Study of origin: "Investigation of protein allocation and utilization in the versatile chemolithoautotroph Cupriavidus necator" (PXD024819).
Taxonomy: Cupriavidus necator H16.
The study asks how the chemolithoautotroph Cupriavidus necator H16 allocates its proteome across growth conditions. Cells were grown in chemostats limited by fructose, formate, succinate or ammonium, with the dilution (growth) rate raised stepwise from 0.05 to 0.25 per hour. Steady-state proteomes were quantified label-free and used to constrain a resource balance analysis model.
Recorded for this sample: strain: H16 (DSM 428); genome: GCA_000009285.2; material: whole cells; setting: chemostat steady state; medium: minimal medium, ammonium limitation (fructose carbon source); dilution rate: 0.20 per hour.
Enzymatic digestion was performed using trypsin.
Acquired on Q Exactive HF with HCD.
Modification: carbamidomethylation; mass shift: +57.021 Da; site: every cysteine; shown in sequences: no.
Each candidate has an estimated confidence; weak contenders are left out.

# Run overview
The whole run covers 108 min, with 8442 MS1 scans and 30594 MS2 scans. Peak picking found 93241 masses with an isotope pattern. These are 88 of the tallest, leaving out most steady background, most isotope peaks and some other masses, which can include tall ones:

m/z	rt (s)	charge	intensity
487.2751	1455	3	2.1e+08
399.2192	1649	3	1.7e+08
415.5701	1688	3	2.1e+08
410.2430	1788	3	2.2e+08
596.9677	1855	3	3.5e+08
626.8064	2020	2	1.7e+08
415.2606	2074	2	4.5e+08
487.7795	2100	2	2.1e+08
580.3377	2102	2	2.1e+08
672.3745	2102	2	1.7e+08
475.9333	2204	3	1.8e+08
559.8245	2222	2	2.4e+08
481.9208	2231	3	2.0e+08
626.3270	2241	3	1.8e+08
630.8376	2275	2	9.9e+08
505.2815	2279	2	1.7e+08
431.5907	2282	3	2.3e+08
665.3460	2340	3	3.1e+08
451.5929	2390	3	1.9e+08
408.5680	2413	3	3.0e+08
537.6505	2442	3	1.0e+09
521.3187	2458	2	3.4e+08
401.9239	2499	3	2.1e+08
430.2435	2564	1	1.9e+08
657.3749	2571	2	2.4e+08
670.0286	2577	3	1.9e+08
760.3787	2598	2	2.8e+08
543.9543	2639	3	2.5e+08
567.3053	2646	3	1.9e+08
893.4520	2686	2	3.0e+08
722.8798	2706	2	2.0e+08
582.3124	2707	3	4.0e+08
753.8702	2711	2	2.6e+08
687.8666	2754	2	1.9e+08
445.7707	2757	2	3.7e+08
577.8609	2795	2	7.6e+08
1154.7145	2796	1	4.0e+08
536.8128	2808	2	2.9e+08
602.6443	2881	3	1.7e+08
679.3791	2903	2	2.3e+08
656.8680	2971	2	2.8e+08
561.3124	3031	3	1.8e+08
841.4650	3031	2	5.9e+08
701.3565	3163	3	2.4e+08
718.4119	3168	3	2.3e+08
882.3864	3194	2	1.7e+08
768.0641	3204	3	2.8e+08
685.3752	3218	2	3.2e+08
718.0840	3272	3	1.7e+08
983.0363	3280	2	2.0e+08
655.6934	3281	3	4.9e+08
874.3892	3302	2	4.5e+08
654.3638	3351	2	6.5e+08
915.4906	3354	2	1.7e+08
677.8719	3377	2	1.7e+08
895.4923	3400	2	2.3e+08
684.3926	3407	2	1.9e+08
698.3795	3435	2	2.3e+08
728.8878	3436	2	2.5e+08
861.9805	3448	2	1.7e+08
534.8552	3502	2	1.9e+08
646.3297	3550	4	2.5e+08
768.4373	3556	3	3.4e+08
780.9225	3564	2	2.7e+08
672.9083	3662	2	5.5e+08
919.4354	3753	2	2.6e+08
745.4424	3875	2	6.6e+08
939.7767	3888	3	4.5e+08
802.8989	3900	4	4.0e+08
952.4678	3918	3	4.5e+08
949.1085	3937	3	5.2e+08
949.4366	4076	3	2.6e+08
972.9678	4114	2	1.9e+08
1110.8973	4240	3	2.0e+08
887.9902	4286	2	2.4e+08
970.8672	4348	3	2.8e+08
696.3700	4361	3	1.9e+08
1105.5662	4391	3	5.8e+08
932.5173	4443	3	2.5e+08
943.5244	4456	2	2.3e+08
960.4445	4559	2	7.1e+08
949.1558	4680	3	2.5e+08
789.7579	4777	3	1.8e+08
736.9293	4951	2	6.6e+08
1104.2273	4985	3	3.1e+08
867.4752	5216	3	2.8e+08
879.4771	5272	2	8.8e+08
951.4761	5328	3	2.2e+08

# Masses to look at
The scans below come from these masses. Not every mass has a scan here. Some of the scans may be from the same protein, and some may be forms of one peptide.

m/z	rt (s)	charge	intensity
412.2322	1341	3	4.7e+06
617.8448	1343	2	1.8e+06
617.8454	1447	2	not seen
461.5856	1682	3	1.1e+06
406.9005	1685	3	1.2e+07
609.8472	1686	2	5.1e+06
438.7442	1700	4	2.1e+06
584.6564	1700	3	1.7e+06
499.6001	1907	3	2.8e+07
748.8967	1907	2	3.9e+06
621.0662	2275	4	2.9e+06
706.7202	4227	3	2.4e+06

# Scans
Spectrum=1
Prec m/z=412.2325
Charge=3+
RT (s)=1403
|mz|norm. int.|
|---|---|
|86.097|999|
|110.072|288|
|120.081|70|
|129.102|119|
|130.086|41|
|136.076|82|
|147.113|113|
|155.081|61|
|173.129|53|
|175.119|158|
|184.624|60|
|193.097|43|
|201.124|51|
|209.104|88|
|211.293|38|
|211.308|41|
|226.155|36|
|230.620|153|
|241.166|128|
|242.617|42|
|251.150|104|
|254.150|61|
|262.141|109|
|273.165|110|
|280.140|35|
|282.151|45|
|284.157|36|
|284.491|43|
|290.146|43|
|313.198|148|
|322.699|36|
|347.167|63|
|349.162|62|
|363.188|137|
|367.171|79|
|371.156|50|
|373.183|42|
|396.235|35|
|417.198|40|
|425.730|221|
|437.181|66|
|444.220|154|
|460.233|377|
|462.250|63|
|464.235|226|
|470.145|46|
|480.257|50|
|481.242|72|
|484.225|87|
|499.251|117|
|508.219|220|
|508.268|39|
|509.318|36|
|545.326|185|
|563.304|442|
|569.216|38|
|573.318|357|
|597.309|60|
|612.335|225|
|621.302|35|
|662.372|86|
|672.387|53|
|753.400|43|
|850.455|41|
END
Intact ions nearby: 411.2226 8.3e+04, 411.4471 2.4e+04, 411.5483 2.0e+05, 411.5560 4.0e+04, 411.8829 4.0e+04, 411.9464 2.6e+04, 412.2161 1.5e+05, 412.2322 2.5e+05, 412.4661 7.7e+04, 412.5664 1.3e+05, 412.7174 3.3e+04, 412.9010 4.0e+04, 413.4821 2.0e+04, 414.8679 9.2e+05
Plausible peptides:
1. RVGM[+15.9949]IVVTTDK (firm)
Protein: ATP synthase gamma chain (atpG, Q0K5M6)
Fragment matches: L/I immonium (86.097) | b2-NH3++ (120.081) | y1-H2O (129.102) | y1-NH3 (130.086) | y1 (147.113) | internal-VT-CO (173.129) | internal-VT (201.124) | b4++ (230.620) | y2 (262.141) | b3 (313.198) | y3 (363.188) | b4-CH4SO (396.235) | internal-VTTD (417.198) | b4 (460.233) | y4 (464.235) | b5-CH4SO (509.318) | a5 (545.326) | y5 (563.304) | b5 (573.318) | y6 (662.372) | b6 (672.387)

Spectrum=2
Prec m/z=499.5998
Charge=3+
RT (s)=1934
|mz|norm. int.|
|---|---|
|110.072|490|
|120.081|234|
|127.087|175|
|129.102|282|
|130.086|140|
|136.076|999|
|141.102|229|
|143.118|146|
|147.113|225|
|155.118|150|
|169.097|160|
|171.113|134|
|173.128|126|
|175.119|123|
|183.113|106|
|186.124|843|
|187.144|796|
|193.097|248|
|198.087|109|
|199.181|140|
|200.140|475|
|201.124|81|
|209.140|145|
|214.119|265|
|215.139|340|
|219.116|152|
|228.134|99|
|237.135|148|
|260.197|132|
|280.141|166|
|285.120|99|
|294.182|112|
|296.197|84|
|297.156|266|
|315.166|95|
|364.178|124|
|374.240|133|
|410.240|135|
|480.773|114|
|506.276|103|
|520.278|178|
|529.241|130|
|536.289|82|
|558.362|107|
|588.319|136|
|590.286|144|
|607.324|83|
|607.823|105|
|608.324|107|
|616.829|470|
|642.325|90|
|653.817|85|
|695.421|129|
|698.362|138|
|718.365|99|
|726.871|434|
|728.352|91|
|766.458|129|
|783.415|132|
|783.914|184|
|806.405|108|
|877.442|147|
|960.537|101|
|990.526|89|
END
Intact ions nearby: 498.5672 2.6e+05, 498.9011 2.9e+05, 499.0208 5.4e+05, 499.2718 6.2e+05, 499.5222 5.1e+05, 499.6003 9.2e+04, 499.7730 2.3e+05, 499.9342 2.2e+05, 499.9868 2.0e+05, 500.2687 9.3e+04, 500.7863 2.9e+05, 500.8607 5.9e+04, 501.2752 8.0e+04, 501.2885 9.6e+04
Plausible peptides:
1. NIAAHLATANPEFK (firm)
Protein: ATP synthase gamma chain (atpG, Q0K5M6)
Fragment matches: H immonium (110.072) | F immonium (120.081) | y1-H2O (129.102) | y1-NH3 (130.086) | y1 (147.113) | a2 (200.140) | b2 (228.134) | y2 (294.182) | y4 (520.278) | y7 (806.405) | y8 (877.442) | y9 (990.526)
Likely also present: NVTIIGYGSQGHAHALNLK/4 at m/z 499.02, with b2 (214.119) | y2 (260.197) | b3 (315.166) | y3 (374.240) | y5 (558.362) | y6 (695.421) | y7 (766.458) | y9 (960.537)

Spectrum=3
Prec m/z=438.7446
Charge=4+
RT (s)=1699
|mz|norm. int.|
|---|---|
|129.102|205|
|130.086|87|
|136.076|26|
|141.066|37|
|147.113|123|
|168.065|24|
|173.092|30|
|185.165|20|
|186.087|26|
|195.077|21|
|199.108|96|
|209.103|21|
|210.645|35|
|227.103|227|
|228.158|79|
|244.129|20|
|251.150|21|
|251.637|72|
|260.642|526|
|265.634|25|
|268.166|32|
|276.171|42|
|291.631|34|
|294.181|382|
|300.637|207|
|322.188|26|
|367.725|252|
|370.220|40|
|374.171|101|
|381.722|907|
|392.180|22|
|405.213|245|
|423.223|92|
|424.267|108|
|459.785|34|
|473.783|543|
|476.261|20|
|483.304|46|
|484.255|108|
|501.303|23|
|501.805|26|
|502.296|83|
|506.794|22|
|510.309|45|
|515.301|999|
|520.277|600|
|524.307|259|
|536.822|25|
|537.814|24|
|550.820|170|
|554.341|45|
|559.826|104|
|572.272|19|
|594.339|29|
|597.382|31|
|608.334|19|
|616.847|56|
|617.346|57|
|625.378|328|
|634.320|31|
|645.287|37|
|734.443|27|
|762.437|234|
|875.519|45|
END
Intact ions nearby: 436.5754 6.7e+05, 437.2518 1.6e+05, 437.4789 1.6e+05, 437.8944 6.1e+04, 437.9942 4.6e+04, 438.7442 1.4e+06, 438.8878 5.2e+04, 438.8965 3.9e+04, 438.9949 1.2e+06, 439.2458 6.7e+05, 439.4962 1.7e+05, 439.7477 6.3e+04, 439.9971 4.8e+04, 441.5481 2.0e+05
Compared with scan 2, the neutral mass is about 255.17 Da heavier. The peaks in common include that scan's y1, y2 and y4. Shifted by that mass: that scan's b2 to 483.304 (b4 here).
Plausible peptides:
1. VRNIAAHLATANPEFK (firm)
Protein: ATP synthase gamma chain (atpG, Q0K5M6)
Fragment matches: y1-H2O (129.102) | y1-NH3 (130.086) | y1 (147.113) | internal-AT (173.092) | internal-AN (186.087) | internal-PE-CO (199.108) | internal-AH (209.103) | internal-PE (227.103) | internal-ATA (244.129) | internal-HL (251.150) | y4-H2O++ (251.637) | y4++ (260.642) | y2-H2O (276.171) | y2 (294.181) | internal-AHL (322.188) | b3 (370.220) | internal-PEF (374.171) | b7++ (381.722) | y3-H2O (405.213) | y3 (423.223) | b9++ (473.783) | b4 (483.304) | b10-H2O++ (515.301) | y4 (520.277) | b10++ (524.307) | b11-H2O++ (550.820) | b5 (554.341) | b11++ (559.826) | a6 (597.382) | b12-NH3++ (608.334) | b12++ (616.847) | b12++ iso1 (617.346) | b6 (625.378) | y5 (634.320) | a7 (734.443) | b7 (762.437) | b8 (875.519)

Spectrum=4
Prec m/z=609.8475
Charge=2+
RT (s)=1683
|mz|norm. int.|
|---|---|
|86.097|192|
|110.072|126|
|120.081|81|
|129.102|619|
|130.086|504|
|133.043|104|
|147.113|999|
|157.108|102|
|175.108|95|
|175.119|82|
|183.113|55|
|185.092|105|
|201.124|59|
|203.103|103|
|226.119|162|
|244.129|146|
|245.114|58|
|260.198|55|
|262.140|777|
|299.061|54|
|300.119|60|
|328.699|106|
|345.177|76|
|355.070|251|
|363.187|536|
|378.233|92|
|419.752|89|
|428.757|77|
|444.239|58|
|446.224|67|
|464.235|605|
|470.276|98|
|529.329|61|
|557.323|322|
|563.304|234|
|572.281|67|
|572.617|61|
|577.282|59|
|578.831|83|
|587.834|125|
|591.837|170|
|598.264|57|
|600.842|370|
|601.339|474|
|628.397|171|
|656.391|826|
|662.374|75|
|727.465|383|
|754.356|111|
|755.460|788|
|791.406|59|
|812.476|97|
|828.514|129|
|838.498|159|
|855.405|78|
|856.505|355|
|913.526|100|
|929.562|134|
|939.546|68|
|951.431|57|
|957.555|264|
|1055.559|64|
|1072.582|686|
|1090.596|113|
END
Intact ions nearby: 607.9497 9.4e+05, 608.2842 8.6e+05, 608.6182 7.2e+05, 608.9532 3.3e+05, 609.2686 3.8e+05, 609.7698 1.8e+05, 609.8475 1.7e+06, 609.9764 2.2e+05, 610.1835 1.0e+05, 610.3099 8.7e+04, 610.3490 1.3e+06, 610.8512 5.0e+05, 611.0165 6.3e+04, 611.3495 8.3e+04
Against scan 1, the neutral mass is about 16.00 Da lighter. The peaks in common include scan 1's y1, y2, y3, y4, y5 and y6. Moved by the same mass: scan 1's b4 to 444.239, b5 to 557.323, b6 to 656.391.
Plausible peptides:
1. RVGMIVVTTDK (firm)
Protein: ATP synthase gamma chain (atpG, Q0K5M6)
Fragment matches: L/I immonium (86.097) | y1-H2O (129.102) | y1-NH3 (130.086) | y1 (147.113) | internal-TT-CO (175.108) | internal-VT-H2O (183.113) | internal-TT-H2O (185.092) | internal-VT (201.124) | internal-TT (203.103) | y2-H2O (244.129) | y2-NH3 (245.114) | y2 (262.140) | b6++ (328.699) | y3-H2O (345.177) | y3 (363.187) | b7++ (378.233) | b8-H2O++ (419.752) | b8++ (428.757) | b4 (444.239) | y4-H2O (446.224) | y4 (464.235) | b9-H2O++ (470.276) | a5 (529.329) | b5 (557.323) | y5 (563.304) | p-H2O++ (600.842) | p-NH3++ (601.339) | a6 (628.397) | b6 (656.391) | y6 (662.374) | a7 (727.465) | b7 (755.460) | a8 (828.514) | b8-H2O (838.498) | b8 (856.505) | a9 (929.562) | b9-H2O (939.546) | b9 (957.555) | b10-NH3 (1055.559) | b10 (1072.582)

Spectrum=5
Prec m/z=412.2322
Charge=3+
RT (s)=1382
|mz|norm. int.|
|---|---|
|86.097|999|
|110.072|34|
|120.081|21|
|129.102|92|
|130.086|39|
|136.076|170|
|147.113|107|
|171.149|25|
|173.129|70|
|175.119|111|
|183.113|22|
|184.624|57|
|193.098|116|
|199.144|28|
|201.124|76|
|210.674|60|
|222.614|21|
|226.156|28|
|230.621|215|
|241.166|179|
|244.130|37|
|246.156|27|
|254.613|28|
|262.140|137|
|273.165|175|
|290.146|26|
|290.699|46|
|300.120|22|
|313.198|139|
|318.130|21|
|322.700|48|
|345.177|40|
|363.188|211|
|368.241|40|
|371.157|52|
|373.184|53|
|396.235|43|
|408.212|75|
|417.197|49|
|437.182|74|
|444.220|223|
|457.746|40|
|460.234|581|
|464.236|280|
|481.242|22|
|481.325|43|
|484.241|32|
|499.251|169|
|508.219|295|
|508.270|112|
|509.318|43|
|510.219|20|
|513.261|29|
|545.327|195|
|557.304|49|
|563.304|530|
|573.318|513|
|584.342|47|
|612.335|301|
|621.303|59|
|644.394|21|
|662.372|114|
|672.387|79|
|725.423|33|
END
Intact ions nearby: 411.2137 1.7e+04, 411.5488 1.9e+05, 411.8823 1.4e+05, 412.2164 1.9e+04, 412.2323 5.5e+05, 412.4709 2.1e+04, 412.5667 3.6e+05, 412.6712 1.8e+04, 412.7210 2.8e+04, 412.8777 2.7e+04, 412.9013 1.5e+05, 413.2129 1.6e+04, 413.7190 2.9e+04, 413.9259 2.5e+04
The same precursor as scan 1 and at about the same time. Shared peaks include scan 1's b5, b6, y1, y2, y3, y4, y5 and y6.
Plausible peptides:
1. RVGM[+15.9949]IVVTTDK (firm)
Protein: ATP synthase gamma chain (atpG, Q0K5M6)
Fragment matches: L/I immonium (86.097) | b2-NH3++ (120.081) | y1-H2O (129.102) | y1-NH3 (130.086) | y1 (147.113) | internal-VV-CO (171.149) | internal-VT-CO (173.129) | internal-VT-H2O (183.113) | internal-VV (199.144) | internal-VT (201.124) | b4++ (230.621) | y2-H2O (244.130) | y2 (262.140) | internal-TTD-H2O (300.120) | b3 (313.198) | internal-TTD (318.130) | y3-H2O (345.177) | y3 (363.188) | b4-CH4SO (396.235) | internal-VTTD (417.197) | b4 (460.234) | y4 (464.236) | b5-CH4SO (509.318) | a5 (545.327) | y5 (563.304) | b5 (573.318) | a6 (644.394) | y6 (662.372) | b6 (672.387)

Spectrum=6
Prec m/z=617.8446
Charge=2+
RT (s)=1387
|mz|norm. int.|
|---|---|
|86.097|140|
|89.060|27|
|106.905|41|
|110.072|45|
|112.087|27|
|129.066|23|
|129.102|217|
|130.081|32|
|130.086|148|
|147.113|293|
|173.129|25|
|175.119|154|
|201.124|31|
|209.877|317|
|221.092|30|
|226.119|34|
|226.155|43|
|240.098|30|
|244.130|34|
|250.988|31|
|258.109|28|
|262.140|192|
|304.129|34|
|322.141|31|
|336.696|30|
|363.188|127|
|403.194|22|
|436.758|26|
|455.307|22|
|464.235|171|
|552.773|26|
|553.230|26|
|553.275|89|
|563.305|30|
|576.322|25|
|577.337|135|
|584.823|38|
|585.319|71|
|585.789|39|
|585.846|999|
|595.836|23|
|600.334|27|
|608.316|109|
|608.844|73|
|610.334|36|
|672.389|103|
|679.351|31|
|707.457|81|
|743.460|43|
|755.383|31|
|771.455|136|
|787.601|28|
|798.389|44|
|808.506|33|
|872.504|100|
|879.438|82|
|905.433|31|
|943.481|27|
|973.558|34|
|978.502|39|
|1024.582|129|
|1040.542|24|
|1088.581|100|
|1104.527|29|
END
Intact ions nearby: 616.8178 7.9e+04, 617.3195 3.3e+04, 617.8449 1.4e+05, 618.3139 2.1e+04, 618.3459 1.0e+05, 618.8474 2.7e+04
Same neutral mass as scan 5, at another charge and at about the same time. Shared peaks include scan 5's b6, y1, y2, y3, y4 and y5.
Plausible peptides:
1. RVGM[+15.9949]IVVTTDK (firm)
Protein: ATP synthase gamma chain (atpG, Q0K5M6)
Fragment matches: L/I immonium (86.097) | R-NH3 immonium (112.087) | y1-H2O (129.102) | y1-NH3 (130.086) | y1 (147.113) | y2-H2O (244.130) | y2 (262.140) | b6++ (336.696) | y3 (363.188) | b8++ (436.758) | y4 (464.235) | y5 (563.305) | p-CH4SO++ (585.846) | p-H2O++ (608.844) | b6 (672.389) | b7-CH4SO (707.457) | a7 (743.460) | b7 (771.455) | b8-CH4SO (808.506) | b8 (872.504) | b9 (973.558) | b10-CH4SO (1024.582) | b10 (1088.581)

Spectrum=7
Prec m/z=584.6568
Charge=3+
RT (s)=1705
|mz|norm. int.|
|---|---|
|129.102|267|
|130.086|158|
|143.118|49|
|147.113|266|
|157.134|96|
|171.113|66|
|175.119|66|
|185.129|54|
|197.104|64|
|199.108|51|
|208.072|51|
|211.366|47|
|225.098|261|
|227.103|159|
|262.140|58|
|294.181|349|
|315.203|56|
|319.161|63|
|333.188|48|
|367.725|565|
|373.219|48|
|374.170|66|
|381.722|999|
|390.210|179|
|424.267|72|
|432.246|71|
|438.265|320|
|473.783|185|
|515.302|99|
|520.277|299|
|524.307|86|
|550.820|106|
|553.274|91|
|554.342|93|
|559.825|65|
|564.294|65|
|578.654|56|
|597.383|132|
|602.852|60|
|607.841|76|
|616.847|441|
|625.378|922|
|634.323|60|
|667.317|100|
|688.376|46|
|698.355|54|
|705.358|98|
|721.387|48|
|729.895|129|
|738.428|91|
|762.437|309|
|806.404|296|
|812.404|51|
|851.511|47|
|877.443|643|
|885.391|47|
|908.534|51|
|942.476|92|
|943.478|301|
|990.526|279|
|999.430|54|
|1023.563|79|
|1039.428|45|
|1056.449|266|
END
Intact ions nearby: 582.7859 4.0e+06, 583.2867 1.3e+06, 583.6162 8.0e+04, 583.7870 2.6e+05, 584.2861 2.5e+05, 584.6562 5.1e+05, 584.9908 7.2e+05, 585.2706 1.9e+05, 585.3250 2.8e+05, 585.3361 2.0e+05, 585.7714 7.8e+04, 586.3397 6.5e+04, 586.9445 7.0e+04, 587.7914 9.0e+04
Same neutral mass as scan 3, in a different charge state and at about the same time. Recurring here: that scan's b9++, b10++, b11++, b12++, y1, y2, y4 and y5.
Plausible peptides:
1. VRNIAAHLATANPEFK (firm)
Protein: ATP synthase gamma chain (atpG, Q0K5M6)
Fragment matches: y1-H2O (129.102) | y1-NH3 (130.086) | y1 (147.113) | internal-IA-CO (157.134) | internal-IA (185.129) | internal-PE-CO (199.108) | internal-PE (227.103) | y2 (294.181) | internal-PEF (374.170) | b7++ (381.722) | b8++ (438.265) | b9++ (473.783) | b10-H2O++ (515.302) | y4 (520.277) | b10++ (524.307) | b11-H2O++ (550.820) | b5 (554.342) | b11++ (559.825) | y10++ (564.294) | p-H2O+++ (578.654) | a6 (597.383) | b12-H2O++ (607.841) | b12++ (616.847) | b6 (625.378) | y5 (634.323) | y6 (705.358) | b14-NH3++ (721.387) | b14++ (729.895) | b7 (762.437) | y7 (806.404) | y8 (877.443) | y9 (990.526)

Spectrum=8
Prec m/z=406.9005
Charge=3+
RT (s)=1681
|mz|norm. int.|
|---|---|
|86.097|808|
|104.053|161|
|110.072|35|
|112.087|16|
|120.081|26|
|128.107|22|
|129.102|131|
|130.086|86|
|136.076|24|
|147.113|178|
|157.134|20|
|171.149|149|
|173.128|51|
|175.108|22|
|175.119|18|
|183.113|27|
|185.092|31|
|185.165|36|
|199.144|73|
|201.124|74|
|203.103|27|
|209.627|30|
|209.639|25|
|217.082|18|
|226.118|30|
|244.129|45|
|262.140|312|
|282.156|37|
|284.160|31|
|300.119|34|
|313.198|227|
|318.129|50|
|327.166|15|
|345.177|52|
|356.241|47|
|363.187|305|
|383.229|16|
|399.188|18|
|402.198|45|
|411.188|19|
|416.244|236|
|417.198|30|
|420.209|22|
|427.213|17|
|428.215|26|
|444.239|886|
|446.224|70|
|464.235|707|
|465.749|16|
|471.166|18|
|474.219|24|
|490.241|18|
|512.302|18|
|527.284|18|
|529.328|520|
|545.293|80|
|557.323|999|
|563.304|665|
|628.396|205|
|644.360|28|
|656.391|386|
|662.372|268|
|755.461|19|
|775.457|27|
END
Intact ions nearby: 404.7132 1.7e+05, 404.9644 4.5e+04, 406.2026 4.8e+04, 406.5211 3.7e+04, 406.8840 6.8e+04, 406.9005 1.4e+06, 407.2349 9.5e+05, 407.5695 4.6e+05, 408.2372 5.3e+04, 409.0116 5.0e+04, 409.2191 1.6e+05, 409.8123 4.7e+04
Same neutral mass as scan 4, at another charge and at about the same time. The peaks in common include scan 4's b6, b7, y1, y2, y3, y4, y5 and y6.
Plausible peptides:
1. RVGMIVVTTDK (firm)
Protein: ATP synthase gamma chain (atpG, Q0K5M6)
Fragment matches: L/I immonium (86.097) | M immonium (104.053) | R-NH3 immonium (112.087) | b2-NH3++ (120.081) | y1-H2O (129.102) | y1-NH3 (130.086) | y1 (147.113) | internal-VV-CO (171.149) | internal-VT-CO (173.128) | internal-TT-CO (175.108) | internal-VT-H2O (183.113) | internal-TT-H2O (185.092) | internal-VV (199.144) | internal-VT (201.124) | internal-TT (203.103) | internal-TD (217.082) | y2-H2O (244.129) | y2 (262.140) | y5++ (282.156) | internal-TTD-H2O (300.119) | b3 (313.198) | internal-TTD (318.129) | y3-H2O (345.177) | y3 (363.187) | a4 (416.244) | internal-VTTD (417.198) | b4-NH3 (427.213) | b4 (444.239) | y4-H2O (446.224) | y4 (464.235) | a5 (529.328) | y5-H2O (545.293) | b5 (557.323) | y5 (563.304) | a6 (628.396) | y6-H2O (644.360) | b6 (656.391) | y6 (662.372) | b7 (755.461) | y7 (775.457)

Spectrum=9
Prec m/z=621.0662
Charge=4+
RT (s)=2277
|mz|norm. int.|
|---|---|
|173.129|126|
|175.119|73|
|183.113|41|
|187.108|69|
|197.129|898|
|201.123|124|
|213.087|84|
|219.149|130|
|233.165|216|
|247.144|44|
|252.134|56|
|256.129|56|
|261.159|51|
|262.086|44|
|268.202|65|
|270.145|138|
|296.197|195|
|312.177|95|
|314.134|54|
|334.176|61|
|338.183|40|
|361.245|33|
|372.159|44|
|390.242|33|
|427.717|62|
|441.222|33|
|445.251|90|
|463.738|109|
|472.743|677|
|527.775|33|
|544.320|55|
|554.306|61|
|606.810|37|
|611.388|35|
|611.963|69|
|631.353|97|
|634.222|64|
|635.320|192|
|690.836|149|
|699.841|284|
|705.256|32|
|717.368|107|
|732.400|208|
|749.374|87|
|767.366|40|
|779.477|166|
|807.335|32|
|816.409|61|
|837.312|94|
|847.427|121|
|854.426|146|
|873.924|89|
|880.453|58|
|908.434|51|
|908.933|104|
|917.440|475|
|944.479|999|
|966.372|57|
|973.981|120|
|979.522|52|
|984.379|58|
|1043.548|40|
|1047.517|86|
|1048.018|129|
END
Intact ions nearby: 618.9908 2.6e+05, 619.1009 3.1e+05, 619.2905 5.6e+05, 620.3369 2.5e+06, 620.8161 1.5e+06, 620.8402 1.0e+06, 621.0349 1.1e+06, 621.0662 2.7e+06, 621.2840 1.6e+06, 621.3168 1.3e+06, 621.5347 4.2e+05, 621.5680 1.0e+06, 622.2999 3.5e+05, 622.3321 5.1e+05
Plausible peptides: unidentified

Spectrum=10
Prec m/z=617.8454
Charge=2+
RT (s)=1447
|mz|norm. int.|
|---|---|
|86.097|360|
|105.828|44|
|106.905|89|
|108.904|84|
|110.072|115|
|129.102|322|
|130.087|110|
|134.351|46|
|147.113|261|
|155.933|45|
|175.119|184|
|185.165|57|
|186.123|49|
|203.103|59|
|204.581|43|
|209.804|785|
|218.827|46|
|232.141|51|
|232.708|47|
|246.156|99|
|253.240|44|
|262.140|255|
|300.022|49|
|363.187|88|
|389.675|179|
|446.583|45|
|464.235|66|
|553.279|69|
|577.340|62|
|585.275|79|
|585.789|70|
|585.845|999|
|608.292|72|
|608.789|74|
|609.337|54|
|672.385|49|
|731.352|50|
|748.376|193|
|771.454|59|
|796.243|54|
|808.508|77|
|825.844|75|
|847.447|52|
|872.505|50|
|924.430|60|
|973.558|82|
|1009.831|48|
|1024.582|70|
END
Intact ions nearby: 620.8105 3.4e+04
Same neutral mass as scan 1, in a different charge state. The peaks in common include scan 1's b6, y1, y2, y3 and y4.
Plausible peptides:
1. RVGM[+15.9949]IVVTTDK (firm)
Protein: ATP synthase gamma chain (atpG, Q0K5M6)
Fragment matches: L/I immonium (86.097) | y1-H2O (129.102) | y1-NH3 (130.087) | y1 (147.113) | y2 (262.140) | y3 (363.187) | y4 (464.235) | p-CH4SO++ (585.845) | p-NH3++ (609.337) | b6 (672.385) | b7 (771.454) | b8-CH4SO (808.508) | b8 (872.505) | b9 (973.558) | b10-CH4SO (1024.582)

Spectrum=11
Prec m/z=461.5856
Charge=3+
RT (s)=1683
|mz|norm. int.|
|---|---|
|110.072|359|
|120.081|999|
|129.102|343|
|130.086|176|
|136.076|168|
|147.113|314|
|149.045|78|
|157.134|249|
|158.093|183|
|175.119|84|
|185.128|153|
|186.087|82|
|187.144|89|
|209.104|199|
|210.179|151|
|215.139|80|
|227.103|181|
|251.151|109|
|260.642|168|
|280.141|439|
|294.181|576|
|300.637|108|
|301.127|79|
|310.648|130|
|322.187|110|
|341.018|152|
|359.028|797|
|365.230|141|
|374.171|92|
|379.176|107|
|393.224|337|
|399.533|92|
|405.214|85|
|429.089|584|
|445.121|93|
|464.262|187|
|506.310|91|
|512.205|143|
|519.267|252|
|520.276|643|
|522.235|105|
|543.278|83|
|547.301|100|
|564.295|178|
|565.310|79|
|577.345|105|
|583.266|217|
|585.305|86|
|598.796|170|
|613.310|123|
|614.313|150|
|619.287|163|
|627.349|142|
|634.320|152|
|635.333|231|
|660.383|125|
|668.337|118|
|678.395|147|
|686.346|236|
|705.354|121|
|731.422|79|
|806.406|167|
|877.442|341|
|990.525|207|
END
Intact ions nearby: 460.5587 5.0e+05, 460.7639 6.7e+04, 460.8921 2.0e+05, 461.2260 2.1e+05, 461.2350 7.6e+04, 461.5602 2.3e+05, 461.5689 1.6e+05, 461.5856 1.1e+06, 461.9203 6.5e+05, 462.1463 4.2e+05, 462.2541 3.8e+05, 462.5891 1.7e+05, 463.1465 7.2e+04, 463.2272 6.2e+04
Relative to scan 2, the neutral mass is about 114.04 Da lighter. The peaks in common include scan 2's y1, y2, y4, y7, y8 and y9.
Plausible peptides:
1. IAAHLATANPEFK (firm)
Protein: ATP synthase gamma chain (atpG, Q0K5M6)
Fragment matches: H immonium (110.072) | F immonium (120.081) | y1-H2O (129.102) | y1-NH3 (130.086) | y1 (147.113) | a2 (157.134) | internal-AN-CO (158.093) | b2 (185.128) | internal-AN (186.087) | internal-AH (209.104) | internal-PE (227.103) | internal-HL (251.151) | y4++ (260.642) | internal-AAH (280.141) | y2 (294.181) | internal-AHL (322.187) | a4 (365.230) | internal-PEF (374.171) | b4 (393.224) | y3-H2O (405.214) | b5 (506.310) | y4 (520.276) | y10++ (564.295) | b6 (577.345) | y5 (634.320) | y12++ (635.333) | b7-H2O (660.383) | b7 (678.395) | y6 (705.354) | b8-H2O (731.422) | y7 (806.406) | y8 (877.442) | y9 (990.525)

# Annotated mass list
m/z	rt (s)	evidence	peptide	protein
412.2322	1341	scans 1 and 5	RVGM[+15.9949]IVVTTDK	atpG
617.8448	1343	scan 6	RVGM[+15.9949]IVVTTDK	atpG
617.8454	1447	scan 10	RVGM[+15.9949]IVVTTDK	atpG
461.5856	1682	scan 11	IAAHLATANPEFK	atpG
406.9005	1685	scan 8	RVGMIVVTTDK	atpG
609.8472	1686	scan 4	RVGMIVVTTDK	atpG
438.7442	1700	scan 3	VRNIAAHLATANPEFK	atpG
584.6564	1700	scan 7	VRNIAAHLATANPEFK	atpG
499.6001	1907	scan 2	NIAAHLATANPEFK	atpG
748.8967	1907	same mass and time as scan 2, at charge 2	NIAAHLATANPEFK	atpG
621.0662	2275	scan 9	unassigned	-
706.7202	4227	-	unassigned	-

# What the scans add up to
- Scans 1, 2, 3, 4, 5, 6, 7, 8, 10 and 11: 4 peptides of ATP synthase gamma chain (atpG, Q0K5M6). These scans cover residues 49-64 and 75-85 of its 291 residues.